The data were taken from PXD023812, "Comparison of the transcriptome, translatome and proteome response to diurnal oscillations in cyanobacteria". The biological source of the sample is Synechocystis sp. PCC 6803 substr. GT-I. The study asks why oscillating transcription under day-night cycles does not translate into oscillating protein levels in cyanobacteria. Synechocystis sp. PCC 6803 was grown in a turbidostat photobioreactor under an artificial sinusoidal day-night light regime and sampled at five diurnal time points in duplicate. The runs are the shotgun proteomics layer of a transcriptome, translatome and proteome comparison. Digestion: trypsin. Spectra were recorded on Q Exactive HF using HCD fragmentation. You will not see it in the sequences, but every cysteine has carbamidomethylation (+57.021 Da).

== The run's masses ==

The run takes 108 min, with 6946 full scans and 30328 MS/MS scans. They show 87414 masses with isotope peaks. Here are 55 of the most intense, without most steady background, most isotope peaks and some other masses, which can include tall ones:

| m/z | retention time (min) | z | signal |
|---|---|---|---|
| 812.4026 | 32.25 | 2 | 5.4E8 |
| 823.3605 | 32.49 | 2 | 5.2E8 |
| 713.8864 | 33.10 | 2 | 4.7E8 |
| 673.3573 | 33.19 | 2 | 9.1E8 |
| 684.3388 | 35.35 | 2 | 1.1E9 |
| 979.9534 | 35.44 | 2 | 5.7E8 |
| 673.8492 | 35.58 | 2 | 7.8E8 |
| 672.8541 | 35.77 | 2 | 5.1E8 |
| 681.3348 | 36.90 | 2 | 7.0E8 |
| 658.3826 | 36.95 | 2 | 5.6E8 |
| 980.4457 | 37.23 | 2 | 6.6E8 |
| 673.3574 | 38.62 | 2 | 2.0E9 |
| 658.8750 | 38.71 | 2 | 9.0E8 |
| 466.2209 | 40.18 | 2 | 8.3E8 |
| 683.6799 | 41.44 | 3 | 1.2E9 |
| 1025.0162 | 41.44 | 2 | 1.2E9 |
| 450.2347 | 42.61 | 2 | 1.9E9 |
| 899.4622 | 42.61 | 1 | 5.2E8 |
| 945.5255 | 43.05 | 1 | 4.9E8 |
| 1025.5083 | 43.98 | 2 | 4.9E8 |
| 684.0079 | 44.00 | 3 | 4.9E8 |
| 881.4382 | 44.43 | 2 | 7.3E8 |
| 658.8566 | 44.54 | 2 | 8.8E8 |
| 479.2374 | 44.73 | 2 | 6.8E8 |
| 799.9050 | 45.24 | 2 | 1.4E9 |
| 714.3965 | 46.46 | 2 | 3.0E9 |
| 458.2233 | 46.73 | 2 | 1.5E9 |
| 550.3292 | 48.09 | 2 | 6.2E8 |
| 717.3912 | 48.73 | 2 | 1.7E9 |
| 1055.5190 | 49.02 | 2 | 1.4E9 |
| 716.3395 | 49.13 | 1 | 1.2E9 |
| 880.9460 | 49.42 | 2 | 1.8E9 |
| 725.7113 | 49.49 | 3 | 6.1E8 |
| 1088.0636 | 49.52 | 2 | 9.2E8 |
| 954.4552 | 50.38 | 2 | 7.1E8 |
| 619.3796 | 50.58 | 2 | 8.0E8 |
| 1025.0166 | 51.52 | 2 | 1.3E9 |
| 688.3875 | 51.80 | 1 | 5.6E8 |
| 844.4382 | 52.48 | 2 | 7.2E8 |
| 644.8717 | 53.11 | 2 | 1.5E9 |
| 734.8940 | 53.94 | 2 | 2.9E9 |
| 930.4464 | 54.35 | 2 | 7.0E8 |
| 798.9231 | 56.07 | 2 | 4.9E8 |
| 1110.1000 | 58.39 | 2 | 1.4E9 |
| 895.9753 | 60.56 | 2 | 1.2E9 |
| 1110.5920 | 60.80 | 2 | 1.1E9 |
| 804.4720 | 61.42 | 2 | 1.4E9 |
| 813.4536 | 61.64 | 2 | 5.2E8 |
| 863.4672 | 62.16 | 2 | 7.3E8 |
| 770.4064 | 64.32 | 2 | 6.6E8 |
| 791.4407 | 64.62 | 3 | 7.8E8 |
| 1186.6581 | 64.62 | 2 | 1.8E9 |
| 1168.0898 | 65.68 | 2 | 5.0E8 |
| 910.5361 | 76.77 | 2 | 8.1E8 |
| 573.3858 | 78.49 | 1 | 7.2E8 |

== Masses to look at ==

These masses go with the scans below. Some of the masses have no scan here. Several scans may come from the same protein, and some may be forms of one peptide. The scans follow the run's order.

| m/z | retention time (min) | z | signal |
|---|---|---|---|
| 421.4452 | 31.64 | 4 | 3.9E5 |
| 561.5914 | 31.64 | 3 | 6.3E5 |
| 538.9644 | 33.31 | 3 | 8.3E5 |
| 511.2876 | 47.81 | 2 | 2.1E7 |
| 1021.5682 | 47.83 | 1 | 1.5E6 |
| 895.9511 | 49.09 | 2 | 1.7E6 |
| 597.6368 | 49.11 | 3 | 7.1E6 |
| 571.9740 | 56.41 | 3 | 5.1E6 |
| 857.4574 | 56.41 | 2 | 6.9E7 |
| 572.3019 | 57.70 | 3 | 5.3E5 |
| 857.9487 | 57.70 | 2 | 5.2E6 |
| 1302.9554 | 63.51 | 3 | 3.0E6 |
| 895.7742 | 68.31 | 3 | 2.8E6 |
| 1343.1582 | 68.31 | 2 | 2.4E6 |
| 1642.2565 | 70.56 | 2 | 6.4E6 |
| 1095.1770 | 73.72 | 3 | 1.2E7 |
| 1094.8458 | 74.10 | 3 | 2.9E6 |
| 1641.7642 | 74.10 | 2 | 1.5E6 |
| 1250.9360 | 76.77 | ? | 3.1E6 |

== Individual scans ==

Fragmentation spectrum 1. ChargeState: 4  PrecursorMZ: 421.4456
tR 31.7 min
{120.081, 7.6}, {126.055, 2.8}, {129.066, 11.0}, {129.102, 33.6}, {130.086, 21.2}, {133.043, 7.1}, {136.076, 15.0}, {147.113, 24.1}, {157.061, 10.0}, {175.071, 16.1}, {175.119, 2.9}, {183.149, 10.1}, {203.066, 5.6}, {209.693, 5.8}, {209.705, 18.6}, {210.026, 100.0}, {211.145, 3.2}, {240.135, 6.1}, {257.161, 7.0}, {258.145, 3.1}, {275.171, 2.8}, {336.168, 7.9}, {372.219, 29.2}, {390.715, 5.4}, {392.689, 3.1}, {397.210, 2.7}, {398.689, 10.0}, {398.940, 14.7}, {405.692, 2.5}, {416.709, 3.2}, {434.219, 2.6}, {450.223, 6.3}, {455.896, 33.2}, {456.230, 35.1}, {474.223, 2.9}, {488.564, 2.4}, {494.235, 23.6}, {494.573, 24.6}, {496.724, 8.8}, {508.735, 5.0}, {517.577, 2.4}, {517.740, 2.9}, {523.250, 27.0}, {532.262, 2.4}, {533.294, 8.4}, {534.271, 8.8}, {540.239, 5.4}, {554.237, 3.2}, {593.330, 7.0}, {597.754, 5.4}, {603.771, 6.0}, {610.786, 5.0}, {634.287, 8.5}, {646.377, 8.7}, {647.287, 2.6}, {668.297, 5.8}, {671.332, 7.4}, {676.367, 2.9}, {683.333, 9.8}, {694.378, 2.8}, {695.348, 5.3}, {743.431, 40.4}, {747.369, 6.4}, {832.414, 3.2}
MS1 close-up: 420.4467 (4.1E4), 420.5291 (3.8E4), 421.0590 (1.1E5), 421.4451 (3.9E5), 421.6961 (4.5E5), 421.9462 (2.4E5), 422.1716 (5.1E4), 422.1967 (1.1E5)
Likeliest peptide: N(deam)SN(deam)YRFVEHCVQK, 98%
Protein: Phycobilisome rod-core linker polypeptide CpcG (cpcG, P73093)
Peak identities: imm F at 120.081, y(1)-H2O at 129.102, y(1)-NH3 at 130.086, imm C(cam) at 133.043, imm Y at 136.076, y(1) at 147.113, a(2) at 175.071, b(2) at 203.066, y(2)-H2O at 257.161, y(2)-NH3 at 258.145, y(2) at 275.171, y(5) 2+ at 336.168, y(12) 4+ at 392.689, y(7) 2+ at 450.223, y(10) 3+ at 455.896, y(10) 3+ isotope at 456.230, y(11) 3+ at 494.235, y(11) 3+ isotope at 494.573, y(12) 3+ at 523.250, y(4) at 534.271, y(5) at 671.332

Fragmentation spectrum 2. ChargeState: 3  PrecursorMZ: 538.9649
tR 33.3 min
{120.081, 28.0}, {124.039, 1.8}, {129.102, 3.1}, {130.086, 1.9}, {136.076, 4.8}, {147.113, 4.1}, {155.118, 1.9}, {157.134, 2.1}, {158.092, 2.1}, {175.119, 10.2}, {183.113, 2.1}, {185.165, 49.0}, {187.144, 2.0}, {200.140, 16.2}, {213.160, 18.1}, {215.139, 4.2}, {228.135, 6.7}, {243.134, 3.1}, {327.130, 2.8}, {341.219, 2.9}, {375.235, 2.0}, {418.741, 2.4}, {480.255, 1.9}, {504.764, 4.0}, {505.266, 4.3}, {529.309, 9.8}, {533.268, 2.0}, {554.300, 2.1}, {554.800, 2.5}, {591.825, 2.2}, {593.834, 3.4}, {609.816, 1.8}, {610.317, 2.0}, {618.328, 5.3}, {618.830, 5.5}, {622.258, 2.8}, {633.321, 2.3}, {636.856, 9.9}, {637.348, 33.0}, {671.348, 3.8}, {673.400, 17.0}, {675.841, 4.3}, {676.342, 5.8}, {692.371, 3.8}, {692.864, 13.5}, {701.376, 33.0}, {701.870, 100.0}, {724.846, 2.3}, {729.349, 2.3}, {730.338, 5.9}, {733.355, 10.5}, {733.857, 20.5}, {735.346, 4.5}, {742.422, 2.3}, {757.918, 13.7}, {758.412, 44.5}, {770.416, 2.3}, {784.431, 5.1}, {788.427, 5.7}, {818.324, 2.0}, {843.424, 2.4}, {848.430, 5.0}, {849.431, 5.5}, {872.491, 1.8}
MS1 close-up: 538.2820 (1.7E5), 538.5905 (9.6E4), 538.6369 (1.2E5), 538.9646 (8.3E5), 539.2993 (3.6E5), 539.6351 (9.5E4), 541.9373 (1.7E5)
Likeliest peptide: VLESQ(deam)LRN(deam)GQITVR, 98%
Protein: Phycobilisome rod-core linker polypeptide CpcG (cpcG, P73093)
Peak identities: y(1)-NH3 at 158.092, y(1) at 175.119, a(2) at 185.165, internal-IT-CO at 187.144, b(2) at 213.160, internal-IT at 215.139, internal-LE at 243.134, y(3) at 375.235, y(9) 2+ at 529.309, y(10) 2+ at 593.834, y(11) 2+ at 637.348, y(6) at 673.400, y(12)-H2O 2+ at 692.864, y(12) 2+ at 701.870, y(13) 2+ at 758.412, y(7)-H2O at 770.416, y(7) at 788.427

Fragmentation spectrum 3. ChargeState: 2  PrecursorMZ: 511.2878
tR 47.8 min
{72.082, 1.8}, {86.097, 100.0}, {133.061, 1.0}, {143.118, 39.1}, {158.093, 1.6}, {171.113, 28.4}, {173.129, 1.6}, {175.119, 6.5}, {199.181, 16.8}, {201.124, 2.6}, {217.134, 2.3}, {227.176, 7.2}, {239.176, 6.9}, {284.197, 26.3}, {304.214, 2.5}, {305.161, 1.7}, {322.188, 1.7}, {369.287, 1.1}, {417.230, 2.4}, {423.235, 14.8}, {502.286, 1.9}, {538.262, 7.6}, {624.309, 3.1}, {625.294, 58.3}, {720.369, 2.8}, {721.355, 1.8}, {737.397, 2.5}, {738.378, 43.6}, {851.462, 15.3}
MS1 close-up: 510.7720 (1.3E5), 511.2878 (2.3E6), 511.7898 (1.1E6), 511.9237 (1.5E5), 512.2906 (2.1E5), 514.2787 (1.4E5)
Likeliest peptide: GLLLSN(deam)TFR, 99%
Protein: Phycobilisome rod-core linker polypeptide CpcG (cpcG, P73093)
Peak identities: imm L/I at 86.097, a(2) at 143.118, y(1)-NH3 at 158.093, b(2) at 171.113, internal-LS-CO at 173.129, y(1) at 175.119, internal-LL-CO at 199.181, internal-LS at 201.124, internal-LL at 227.176, b(3) at 284.197, y(2)-NH3 at 305.161, y(2) at 322.188, y(7)-H2O 2+ at 417.230, y(3) at 423.235, p-H2O 2+ at 502.286, y(4) at 538.262, y(5) at 625.294, y(6)-H2O at 720.369, y(6)-NH3 at 721.355, y(6) at 738.378, y(7) at 851.462

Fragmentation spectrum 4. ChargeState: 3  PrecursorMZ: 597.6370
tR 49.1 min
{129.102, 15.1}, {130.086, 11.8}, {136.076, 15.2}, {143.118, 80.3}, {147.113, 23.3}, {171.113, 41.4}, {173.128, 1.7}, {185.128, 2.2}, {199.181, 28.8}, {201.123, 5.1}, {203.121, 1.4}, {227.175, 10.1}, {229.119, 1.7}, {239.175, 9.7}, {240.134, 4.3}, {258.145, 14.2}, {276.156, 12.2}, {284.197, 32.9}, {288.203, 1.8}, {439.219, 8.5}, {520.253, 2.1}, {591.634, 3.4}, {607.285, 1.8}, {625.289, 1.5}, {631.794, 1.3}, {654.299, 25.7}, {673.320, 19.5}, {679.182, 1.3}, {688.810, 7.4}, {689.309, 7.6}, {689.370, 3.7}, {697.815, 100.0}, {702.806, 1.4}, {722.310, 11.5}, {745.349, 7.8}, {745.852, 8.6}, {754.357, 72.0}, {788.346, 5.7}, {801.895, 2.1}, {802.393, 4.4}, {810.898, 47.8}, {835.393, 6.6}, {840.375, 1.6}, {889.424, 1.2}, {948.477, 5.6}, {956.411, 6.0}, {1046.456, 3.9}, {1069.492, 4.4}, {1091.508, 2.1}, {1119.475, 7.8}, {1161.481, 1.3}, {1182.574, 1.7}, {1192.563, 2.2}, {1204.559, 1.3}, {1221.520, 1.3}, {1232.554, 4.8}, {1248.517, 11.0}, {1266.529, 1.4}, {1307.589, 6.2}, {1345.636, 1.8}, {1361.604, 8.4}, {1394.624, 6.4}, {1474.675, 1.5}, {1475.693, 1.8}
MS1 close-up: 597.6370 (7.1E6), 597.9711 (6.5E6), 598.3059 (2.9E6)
Relative to scan 3, this peptide measures about 769.33 Da heavier. Recurring here: scan 3's b(2) and b(3). Moved by the same mass: that scan's y(2) to 1091.508 (y(8) here), y(3) to 1192.563 (y(9) here), y(4) to 1307.589 (y(10) here), y(5) to 1394.624 (y(11) here).
Likeliest peptide: GLLLSN(deam)TFRN(deam)SFYEK, 99%
Protein: Phycobilisome rod-core linker polypeptide CpcG (cpcG, P73093)
Peak identities: y(1)-H2O at 129.102, y(1)-NH3 at 130.086, imm Y at 136.076, a(2) at 143.118, y(1) at 147.113, b(2) at 171.113, internal-LS-CO at 173.128, internal-LL-CO at 199.181, internal-LS at 201.123, internal-LL at 227.175, y(2)-H2O at 258.145, y(2) at 276.156, b(3) at 284.197, y(3) at 439.219, internal-N(deam)TFR at 520.253, p-H2O 3+ at 591.634, y(10) 2+ at 654.299, y(5) at 673.320, y(11)-H2O 2+ at 688.810, y(11)-H2O 2+ isotope at 689.309, y(11) 2+ at 697.815, y(12)-H2O 2+ at 745.349, y(12)-H2O 2+ isotope at 745.852, y(12) 2+ at 754.357, y(6) at 788.346, y(13)-H2O 2+ at 801.895, y(13)-NH3 2+ at 802.393, y(13) 2+ at 810.898, y(8) at 1091.508, y(9) at 1192.563, y(10) at 1307.589, y(11) at 1394.624

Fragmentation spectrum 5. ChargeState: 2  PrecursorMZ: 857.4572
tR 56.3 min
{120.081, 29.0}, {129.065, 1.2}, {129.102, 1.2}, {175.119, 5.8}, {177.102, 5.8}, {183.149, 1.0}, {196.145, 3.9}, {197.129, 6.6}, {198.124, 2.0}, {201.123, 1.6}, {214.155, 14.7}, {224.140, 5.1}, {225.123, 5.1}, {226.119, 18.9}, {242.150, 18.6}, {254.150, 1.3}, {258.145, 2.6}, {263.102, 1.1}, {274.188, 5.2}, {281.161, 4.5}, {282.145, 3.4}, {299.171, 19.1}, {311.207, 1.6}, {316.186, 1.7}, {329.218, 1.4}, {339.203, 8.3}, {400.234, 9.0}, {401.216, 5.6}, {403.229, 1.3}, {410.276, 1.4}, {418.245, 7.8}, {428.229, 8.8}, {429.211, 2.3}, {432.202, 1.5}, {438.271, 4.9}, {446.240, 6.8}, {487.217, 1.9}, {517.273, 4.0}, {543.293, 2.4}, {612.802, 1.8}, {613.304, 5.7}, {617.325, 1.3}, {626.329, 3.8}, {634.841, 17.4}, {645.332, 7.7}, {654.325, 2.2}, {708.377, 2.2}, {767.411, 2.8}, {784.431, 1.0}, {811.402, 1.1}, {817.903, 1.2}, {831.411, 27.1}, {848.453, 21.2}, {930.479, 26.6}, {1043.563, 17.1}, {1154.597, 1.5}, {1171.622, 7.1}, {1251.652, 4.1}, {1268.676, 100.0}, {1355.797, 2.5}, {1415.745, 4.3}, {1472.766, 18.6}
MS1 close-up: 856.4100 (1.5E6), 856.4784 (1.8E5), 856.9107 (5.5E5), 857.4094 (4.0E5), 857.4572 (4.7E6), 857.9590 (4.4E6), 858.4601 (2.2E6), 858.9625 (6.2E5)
Likeliest peptide: QLGFPQIVWQNEVR, 99%
Protein: Phycobilisome rod-core linker polypeptide CpcG (cpcG, P73093)
Peak identities: imm F at 120.081, y(1) at 175.119, internal-PQ-CO at 198.124, a(2) at 214.155, b(2)-H2O at 224.140, b(2)-NH3 at 225.123, internal-PQ at 226.119, b(2) at 242.150, y(2) at 274.188, b(3)-H2O at 281.161, b(3)-NH3 at 282.145, b(3) at 299.171, internal-PQI at 339.203, y(3) at 403.229, a(4) at 418.245, b(4)-H2O at 428.229, b(4)-NH3 at 429.211, internal-PQIV at 438.271, b(4) at 446.240, y(4) at 517.273, b(5) at 543.293, y(10)-NH3 2+ at 626.329, y(10) 2+ at 634.841, y(5) at 645.332, b(6)-NH3 at 654.325, y(11) 2+ at 708.377, b(7)-NH3 at 767.411, b(7) at 784.431, y(6) at 831.411, p-H2O 2+ at 848.453, y(7) at 930.479, y(8) at 1043.563, y(9)-NH3 at 1154.597, y(9) at 1171.622, y(10)-NH3 at 1251.652, y(10) at 1268.676, y(11) at 1415.745, y(12) at 1472.766

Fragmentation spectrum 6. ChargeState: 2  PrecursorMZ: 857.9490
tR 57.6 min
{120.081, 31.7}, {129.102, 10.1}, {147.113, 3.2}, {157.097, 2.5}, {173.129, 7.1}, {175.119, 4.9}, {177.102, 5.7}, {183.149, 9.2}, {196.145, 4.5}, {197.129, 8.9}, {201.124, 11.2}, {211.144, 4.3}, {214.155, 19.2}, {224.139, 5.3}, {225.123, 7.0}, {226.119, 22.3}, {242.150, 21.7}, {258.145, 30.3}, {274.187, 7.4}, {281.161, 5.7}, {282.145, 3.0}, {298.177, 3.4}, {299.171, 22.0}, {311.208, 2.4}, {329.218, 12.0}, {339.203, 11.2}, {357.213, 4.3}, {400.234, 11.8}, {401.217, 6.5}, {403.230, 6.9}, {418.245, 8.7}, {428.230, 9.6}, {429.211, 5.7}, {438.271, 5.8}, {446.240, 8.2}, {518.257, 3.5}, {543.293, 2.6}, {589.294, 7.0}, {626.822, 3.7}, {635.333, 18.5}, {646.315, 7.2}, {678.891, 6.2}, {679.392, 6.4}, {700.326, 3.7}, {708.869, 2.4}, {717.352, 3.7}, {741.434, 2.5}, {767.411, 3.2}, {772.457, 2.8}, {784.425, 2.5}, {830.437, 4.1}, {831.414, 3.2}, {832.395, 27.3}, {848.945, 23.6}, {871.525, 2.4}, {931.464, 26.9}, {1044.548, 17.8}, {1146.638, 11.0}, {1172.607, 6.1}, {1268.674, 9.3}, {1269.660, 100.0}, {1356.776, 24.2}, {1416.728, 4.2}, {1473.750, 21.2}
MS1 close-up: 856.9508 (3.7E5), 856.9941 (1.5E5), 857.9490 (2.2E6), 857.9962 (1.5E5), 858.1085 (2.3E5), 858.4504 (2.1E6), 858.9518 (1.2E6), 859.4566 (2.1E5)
Relative to scan 5, this peptide measures about 0.98 Da heavier. Shared peaks include that scan's b(2), b(3), b(4), b(5), y(1), y(2) and y(3). Moved by the same mass: that scan's y(4) to 518.257, y(5) to 646.315, y(6) to 832.395, y(7) to 931.464, y(8) to 1044.548.
Likeliest peptide: QLGFPQIVWQN(deam)EVR, 98%
Protein: Phycobilisome rod-core linker polypeptide CpcG (cpcG, P73093)
Peak identities: imm F at 120.081, y(1) at 175.119, a(2) at 214.155, b(2)-H2O at 224.139, b(2)-NH3 at 225.123, internal-PQ at 226.119, b(2) at 242.150, y(2) at 274.187, b(3)-H2O at 281.161, b(3)-NH3 at 282.145, b(3) at 299.171, internal-PQI at 339.203, y(3) at 403.230, a(4) at 418.245, b(4)-H2O at 428.230, b(4)-NH3 at 429.211, internal-PQIV at 438.271, b(4) at 446.240, y(4) at 518.257, b(5) at 543.293, y(10)-NH3 2+ at 626.822, y(10) 2+ at 635.333, y(5) at 646.315, y(11) 2+ at 708.869, b(7)-NH3 at 767.411, y(6) at 832.395, p-H2O 2+ at 848.945, y(7) at 931.464, y(8) at 1044.548, y(9) at 1172.607, y(10) at 1269.660, y(11) at 1416.728, y(12) at 1473.750

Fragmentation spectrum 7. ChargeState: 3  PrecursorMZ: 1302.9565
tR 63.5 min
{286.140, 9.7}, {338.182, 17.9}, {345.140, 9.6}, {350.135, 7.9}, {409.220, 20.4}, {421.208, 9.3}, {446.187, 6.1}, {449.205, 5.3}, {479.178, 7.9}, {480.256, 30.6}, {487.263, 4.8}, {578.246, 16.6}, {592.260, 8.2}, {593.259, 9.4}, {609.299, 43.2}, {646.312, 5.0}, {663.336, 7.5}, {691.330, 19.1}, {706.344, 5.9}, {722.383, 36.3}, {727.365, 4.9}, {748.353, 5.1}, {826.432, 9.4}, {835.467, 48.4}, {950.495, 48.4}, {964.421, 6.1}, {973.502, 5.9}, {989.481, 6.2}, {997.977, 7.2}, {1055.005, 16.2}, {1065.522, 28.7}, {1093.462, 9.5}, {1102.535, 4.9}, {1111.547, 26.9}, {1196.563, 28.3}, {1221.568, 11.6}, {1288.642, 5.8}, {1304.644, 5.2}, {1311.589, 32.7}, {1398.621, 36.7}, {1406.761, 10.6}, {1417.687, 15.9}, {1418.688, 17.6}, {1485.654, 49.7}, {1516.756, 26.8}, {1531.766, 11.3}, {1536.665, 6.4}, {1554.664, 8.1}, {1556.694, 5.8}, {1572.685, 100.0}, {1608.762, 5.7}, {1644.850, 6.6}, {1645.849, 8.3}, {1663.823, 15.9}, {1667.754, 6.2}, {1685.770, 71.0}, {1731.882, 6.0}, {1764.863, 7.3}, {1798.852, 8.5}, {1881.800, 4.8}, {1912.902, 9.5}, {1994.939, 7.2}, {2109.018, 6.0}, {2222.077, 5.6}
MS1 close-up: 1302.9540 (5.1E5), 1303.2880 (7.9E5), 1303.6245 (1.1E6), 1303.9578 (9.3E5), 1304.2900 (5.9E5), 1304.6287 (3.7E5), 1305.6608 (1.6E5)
Likeliest peptide: VEGYEIGSEEKPVVFTTENILSSSDMDN(deam)LIEAAYR, 99%
Protein: Phycobilisome rod-core linker polypeptide CpcG (cpcG, P73093)
Peak identities: b(3) at 286.140, y(2) at 338.182, internal-TEN at 345.140, internal-EGY at 350.135, y(3) at 409.220, a(4) at 421.208, internal-TTEN at 446.187, b(4) at 449.205, internal-EGYE at 479.178, y(4) at 480.256, b(5) at 578.246, y(5) at 609.299, a(6) at 663.336, b(6) at 691.330, y(6) at 722.383, b(7) at 748.353, y(7) at 835.467, y(8) at 950.495, b(9) at 964.421, b(18) 2+ at 997.977, b(19) 2+ at 1055.005, y(9) at 1065.522, b(10) at 1093.462, b(20)-H2O 2+ at 1102.535, b(20) 2+ at 1111.547, y(10) at 1196.563, b(11) at 1221.568, y(11) at 1311.589, y(12) at 1398.621, b(13) at 1417.687, b(13) isotope at 1418.688, y(13) at 1485.654, b(14) at 1516.756, y(14)-H2O at 1554.664, y(14) at 1572.685, y(29) 2+ at 1608.762, b(15) at 1663.823, y(15)-H2O at 1667.754, y(15) at 1685.770, b(16) at 1764.863, y(16) at 1798.852, y(17) at 1912.902, b(19) at 2109.018, b(20) at 2222.077

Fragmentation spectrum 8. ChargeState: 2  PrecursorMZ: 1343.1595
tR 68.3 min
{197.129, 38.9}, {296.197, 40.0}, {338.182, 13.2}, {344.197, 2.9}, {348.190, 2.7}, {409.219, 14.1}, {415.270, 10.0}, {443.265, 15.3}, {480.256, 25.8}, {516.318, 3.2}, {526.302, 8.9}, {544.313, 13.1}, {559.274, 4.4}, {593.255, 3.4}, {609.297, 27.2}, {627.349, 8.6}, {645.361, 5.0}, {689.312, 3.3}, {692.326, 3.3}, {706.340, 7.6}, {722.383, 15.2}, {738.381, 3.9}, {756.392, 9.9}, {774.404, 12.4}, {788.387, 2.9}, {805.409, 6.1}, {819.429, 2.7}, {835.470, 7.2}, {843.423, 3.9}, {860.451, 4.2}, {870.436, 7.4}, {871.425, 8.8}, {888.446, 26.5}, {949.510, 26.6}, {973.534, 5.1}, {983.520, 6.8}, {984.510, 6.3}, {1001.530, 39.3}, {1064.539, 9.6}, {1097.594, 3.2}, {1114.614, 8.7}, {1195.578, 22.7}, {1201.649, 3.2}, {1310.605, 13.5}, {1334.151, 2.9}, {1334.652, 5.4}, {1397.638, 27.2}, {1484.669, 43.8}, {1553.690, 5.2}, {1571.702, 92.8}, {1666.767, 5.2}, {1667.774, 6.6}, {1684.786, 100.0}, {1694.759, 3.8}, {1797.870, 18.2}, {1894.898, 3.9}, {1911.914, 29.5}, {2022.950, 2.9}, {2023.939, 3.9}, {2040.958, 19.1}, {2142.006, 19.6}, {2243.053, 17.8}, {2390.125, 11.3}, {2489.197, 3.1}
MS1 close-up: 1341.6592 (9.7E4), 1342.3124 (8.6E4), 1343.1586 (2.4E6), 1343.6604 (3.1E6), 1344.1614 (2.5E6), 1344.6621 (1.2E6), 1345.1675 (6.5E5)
Relative to scan 7, this peptide measures about 1221.54 Da lighter. The peaks in common include scan 7's y(2), y(3), y(4), y(5), y(6) and y(7).
Likeliest peptide: PVVFTTENILSSSDMDNLIEAAYR, 99%
Protein: Phycobilisome rod-core linker polypeptide CpcG (cpcG, P73093)
Peak identities: b(2) at 197.129, b(3) at 296.197, y(2) at 338.182, internal-VFT at 348.190, y(3) at 409.219, a(4) at 415.270, b(4) at 443.265, y(4) at 480.256, a(5) at 516.318, b(5)-H2O at 526.302, b(5) at 544.313, y(5) at 609.297, b(6)-H2O at 627.349, b(6) at 645.361, y(6) at 722.383, b(7)-H2O at 756.392, b(7) at 774.404, y(7) at 835.470, a(8) at 860.451, b(8)-H2O at 870.436, b(8)-NH3 at 871.425, b(8) at 888.446, y(8) at 949.510, a(9) at 973.534, b(9)-H2O at 983.520, b(9)-NH3 at 984.510, b(9) at 1001.530, y(9) at 1064.539, b(10)-NH3 at 1097.594, b(10) at 1114.614, y(10) at 1195.578, b(11) at 1201.649, y(11) at 1310.605, p-H2O 2+ at 1334.151, p-NH3 2+ at 1334.652, y(12) at 1397.638, y(13) at 1484.669, y(14)-H2O at 1553.690, y(14) at 1571.702, y(15)-H2O at 1666.767, y(15)-H2O isotope at 1667.774, y(15) at 1684.786, y(16) at 1797.870, y(17)-NH3 at 1894.898, y(17) at 1911.914, y(18)-H2O at 2022.950, y(18)-NH3 at 2023.939, y(18) at 2040.958, y(19) at 2142.006, y(20) at 2243.053, y(21) at 2390.125, y(22) at 2489.197

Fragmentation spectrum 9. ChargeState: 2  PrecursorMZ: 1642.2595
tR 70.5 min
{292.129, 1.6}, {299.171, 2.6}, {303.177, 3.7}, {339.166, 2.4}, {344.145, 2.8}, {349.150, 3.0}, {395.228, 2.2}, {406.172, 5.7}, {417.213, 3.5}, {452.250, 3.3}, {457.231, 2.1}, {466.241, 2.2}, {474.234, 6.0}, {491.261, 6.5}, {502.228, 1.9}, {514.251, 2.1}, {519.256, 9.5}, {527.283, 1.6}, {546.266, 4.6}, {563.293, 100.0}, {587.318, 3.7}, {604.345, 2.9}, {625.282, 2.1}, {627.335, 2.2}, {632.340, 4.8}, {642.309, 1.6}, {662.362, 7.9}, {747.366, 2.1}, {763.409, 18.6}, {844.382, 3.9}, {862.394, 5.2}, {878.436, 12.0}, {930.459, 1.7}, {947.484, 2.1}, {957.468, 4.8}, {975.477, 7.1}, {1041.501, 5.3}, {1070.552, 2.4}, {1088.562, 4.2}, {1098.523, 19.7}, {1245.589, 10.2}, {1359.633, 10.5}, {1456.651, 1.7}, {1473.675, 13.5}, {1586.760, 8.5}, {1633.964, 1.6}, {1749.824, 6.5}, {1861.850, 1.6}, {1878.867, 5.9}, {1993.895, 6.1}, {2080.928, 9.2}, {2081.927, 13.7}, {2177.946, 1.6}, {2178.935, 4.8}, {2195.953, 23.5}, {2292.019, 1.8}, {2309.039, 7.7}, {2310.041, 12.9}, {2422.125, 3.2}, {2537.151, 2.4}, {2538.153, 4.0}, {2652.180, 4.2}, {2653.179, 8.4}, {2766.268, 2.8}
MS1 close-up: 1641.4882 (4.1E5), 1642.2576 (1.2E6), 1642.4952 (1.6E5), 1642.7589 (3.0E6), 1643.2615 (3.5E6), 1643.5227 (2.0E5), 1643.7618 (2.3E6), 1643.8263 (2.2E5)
Likeliest peptide: GYQGLIDDLLN(deam)SDEYLNNFGYDTVPYQR, 95%
Protein: Phycobilisome rod-core linker polypeptide CpcG (cpcG, P73093)
Peak identities: internal-YQ at 292.129, internal-QGL at 299.171, y(2) at 303.177, internal-IDD at 344.145, b(3) at 349.150, b(4) at 406.172, internal-LIDD at 457.231, y(3) at 466.241, a(5) at 491.261, b(5)-NH3 at 502.228, b(5) at 519.256, y(4)-NH3 at 546.266, y(4) at 563.293, a(6) at 604.345, b(6) at 632.340, y(5) at 662.362, b(7) at 747.366, y(6) at 763.409, b(8)-H2O at 844.382, b(8) at 862.394, y(7) at 878.436, a(9) at 947.484, b(9)-H2O at 957.468, b(9) at 975.477, y(8) at 1041.501, b(10)-H2O at 1070.552, b(10) at 1088.562, y(9) at 1098.523, y(10) at 1245.589, y(11) at 1359.633, y(12)-NH3 at 1456.651, y(12) at 1473.675, y(13) at 1586.760, y(14) at 1749.824, y(15)-NH3 at 1861.850, y(15) at 1878.867, y(16) at 1993.895, y(17) at 2080.928, y(17) isotope at 2081.927, y(18)-H2O at 2177.946, y(18)-NH3 at 2178.935, y(18) at 2195.953, y(19)-NH3 at 2292.019, y(19) at 2309.039, y(19) isotope at 2310.041, y(20) at 2422.125, y(21) at 2537.151, y(21) isotope at 2538.153, y(22) at 2652.180, y(22) isotope at 2653.179

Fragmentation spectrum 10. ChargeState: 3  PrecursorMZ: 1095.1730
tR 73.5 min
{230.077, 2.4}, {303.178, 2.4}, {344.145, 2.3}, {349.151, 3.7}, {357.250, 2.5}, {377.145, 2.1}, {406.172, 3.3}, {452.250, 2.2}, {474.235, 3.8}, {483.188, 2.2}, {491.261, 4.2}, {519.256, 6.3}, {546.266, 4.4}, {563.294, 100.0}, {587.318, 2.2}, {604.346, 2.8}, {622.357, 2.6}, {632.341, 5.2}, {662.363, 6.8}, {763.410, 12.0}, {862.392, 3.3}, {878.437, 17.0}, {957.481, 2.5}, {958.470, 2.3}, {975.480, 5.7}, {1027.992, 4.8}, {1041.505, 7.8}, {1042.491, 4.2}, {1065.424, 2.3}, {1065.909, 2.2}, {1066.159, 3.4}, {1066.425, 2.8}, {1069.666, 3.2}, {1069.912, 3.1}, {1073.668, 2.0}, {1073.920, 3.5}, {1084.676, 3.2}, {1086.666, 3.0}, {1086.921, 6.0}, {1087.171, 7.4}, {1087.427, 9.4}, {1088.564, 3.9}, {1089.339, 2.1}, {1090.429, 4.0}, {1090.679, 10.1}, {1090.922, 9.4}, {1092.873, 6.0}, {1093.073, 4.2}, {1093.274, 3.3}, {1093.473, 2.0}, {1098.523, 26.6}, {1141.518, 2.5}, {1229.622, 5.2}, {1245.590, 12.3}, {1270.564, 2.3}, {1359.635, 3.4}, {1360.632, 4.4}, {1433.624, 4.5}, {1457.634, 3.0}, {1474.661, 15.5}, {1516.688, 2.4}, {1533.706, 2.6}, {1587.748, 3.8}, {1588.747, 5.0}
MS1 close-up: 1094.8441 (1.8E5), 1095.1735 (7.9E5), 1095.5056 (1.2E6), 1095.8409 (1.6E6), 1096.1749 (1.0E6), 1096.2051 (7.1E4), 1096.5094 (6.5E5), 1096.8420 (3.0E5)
The same neutral mass as scan 9, at another charge, but 3 min later. A modification may sit on another residue here, which would move the fragments between the two sites. Shared peaks include scan 9's y(2), y(4), y(5), y(6), y(7), y(8), y(9) and y(10).
Likeliest peptide: GYQGLIDDLLNSDEYLNN(deam)FGYDTVPYQR, 55%; else GYQGLIDDLLNSDEYLN(deam)NFGYDTVPYQR, 45%
The fragments leave the site open.
Protein: Phycobilisome rod-core linker polypeptide CpcG (cpcG, P73093)
Peak identities for the leading candidate: internal-NN(deam) at 230.077, y(2) at 303.178, internal-IDD at 344.145, b(3) at 349.151, internal-NN(deam)F at 377.145, b(4) at 406.172, internal-N(deam)FGY at 483.188, a(5) at 491.261, b(5) at 519.256, y(4)-NH3 at 546.266, y(4) at 563.294, a(6) at 604.346, b(6) at 632.341, y(5) at 662.363, y(6) at 763.410, b(8) at 862.392, y(7) at 878.437, b(9) at 975.480, y(8) at 1041.505, b(10) at 1088.564, y(9) at 1098.523, y(10) at 1245.590, y(12)-NH3 at 1457.634, y(12) at 1474.661, b(14)-NH3 at 1516.688, b(14) at 1533.706, y(13) at 1587.748, y(13) isotope at 1588.747

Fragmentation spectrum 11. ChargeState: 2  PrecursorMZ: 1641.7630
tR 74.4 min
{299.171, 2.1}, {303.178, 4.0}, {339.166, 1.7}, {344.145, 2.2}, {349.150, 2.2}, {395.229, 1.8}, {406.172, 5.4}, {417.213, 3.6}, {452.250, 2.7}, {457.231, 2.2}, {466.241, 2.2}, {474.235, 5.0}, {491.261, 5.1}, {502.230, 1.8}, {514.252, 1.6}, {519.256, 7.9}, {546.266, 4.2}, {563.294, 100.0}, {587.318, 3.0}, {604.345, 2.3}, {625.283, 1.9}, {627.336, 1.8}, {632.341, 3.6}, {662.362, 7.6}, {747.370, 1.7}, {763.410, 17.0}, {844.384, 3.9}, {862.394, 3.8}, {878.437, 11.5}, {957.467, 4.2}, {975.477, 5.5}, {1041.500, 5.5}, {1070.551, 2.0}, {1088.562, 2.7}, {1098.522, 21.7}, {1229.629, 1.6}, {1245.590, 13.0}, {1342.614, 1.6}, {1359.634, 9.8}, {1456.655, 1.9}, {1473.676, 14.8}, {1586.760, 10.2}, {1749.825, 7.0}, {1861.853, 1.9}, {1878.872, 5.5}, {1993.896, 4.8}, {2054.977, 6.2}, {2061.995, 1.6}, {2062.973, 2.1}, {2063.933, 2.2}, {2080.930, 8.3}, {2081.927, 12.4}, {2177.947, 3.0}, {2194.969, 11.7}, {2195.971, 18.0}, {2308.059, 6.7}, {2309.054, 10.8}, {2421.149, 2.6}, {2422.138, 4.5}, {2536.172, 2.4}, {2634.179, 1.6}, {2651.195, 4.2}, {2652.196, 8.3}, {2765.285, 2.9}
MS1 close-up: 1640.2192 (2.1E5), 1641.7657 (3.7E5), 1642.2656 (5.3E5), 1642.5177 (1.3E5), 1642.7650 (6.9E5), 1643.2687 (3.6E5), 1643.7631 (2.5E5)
Compared with scan 9, the neutral mass is about 0.99 Da lighter. Shared peaks include scan 9's y(10), y(11), y(12), y(13), y(14), y(15), y(16) and y(17). Shifted by that mass: that scan's y(18) to 2194.969, y(19) to 2308.059, y(20) to 2421.149, y(21) to 2536.172, y(22) to 2651.195.
Likeliest peptide: GYQGLIDDLLNSDEYLNNFGYDTVPYQR, 99%
Protein: Phycobilisome rod-core linker polypeptide CpcG (cpcG, P73093)
Peak identities: internal-QGL at 299.171, y(2) at 303.178, internal-IDD at 344.145, b(3) at 349.150, b(4) at 406.172, internal-LIDD at 457.231, y(3) at 466.241, a(5) at 491.261, b(5)-NH3 at 502.230, b(5) at 519.256, y(4)-NH3 at 546.266, y(4) at 563.294, a(6) at 604.345, b(6) at 632.341, y(5) at 662.362, b(7) at 747.370, y(6) at 763.410, b(8)-H2O at 844.384, b(8) at 862.394, y(7) at 878.437, b(9)-H2O at 957.467, b(9) at 975.477, y(8) at 1041.500, b(10)-H2O at 1070.551, b(10) at 1088.562, y(9) at 1098.522, y(10) at 1245.590, y(11)-NH3 at 1342.614, y(11) at 1359.634, y(12)-NH3 at 1456.655, y(12) at 1473.676, y(13) at 1586.760, y(14) at 1749.825, y(15)-NH3 at 1861.853, y(15) at 1878.872, y(16) at 1993.896, y(17) at 2080.930, y(17) isotope at 2081.927, y(18)-NH3 at 2177.947, y(18) at 2194.969, y(18) isotope at 2195.971, y(19) at 2308.059, y(19) isotope at 2309.054, y(20) at 2421.149, y(20) isotope at 2422.138, y(21) at 2536.172, y(22)-NH3 at 2634.179, y(22) at 2651.195, y(22) isotope at 2652.196

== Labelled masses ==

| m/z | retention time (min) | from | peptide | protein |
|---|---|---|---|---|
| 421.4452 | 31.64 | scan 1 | N(deam)SN(deam)YRFVEHCVQK | cpcG |
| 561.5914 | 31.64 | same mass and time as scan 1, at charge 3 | N(deam)SN(deam)YRFVEHCVQK | cpcG |
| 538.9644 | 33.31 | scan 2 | VLESQ(deam)LRN(deam)GQITVR | cpcG |
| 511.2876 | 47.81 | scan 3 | GLLLSN(deam)TFR | cpcG |
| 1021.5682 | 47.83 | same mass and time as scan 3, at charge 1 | GLLLSN(deam)TFR | cpcG |
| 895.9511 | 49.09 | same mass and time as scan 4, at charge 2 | GLLLSN(deam)TFRN(deam)SFYEK | cpcG |
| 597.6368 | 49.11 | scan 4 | GLLLSN(deam)TFRN(deam)SFYEK | cpcG |
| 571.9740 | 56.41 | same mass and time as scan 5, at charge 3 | QLGFPQIVWQNEVR | cpcG |
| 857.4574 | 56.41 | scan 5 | QLGFPQIVWQNEVR | cpcG |
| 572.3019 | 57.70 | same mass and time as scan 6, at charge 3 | QLGFPQIVWQN(deam)EVR | cpcG |
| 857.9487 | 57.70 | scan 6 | QLGFPQIVWQN(deam)EVR | cpcG |
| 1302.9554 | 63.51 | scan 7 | VEGYEIGSEEKPVVFTTENILSSSDMDN(deam)LIEAAYR | cpcG |
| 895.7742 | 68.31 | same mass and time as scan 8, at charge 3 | PVVFTTENILSSSDMDNLIEAAYR | cpcG |
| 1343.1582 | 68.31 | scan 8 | PVVFTTENILSSSDMDNLIEAAYR | cpcG |
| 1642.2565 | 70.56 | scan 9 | GYQGLIDDLLN(deam)SDEYLNNFGYDTVPYQR | cpcG |
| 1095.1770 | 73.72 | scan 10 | GYQGLIDDLLNSDEYLNN(deam)FGYDTVPYQR (site uncertain) | cpcG |
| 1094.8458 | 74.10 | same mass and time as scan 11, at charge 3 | GYQGLIDDLLNSDEYLNNFGYDTVPYQR | cpcG |
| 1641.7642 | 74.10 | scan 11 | GYQGLIDDLLNSDEYLNNFGYDTVPYQR | cpcG |
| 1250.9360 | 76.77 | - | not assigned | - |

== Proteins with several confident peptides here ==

- Scans 1, 2, 3, 4, 5, 6, 7, 8, 9, 10 and 11: 8 peptides of Phycobilisome rod-core linker polypeptide CpcG (cpcG, P73093). These scans cover residues 17-51, 65-78, 83-110, 133-160 and 188-201 of its 249 residues.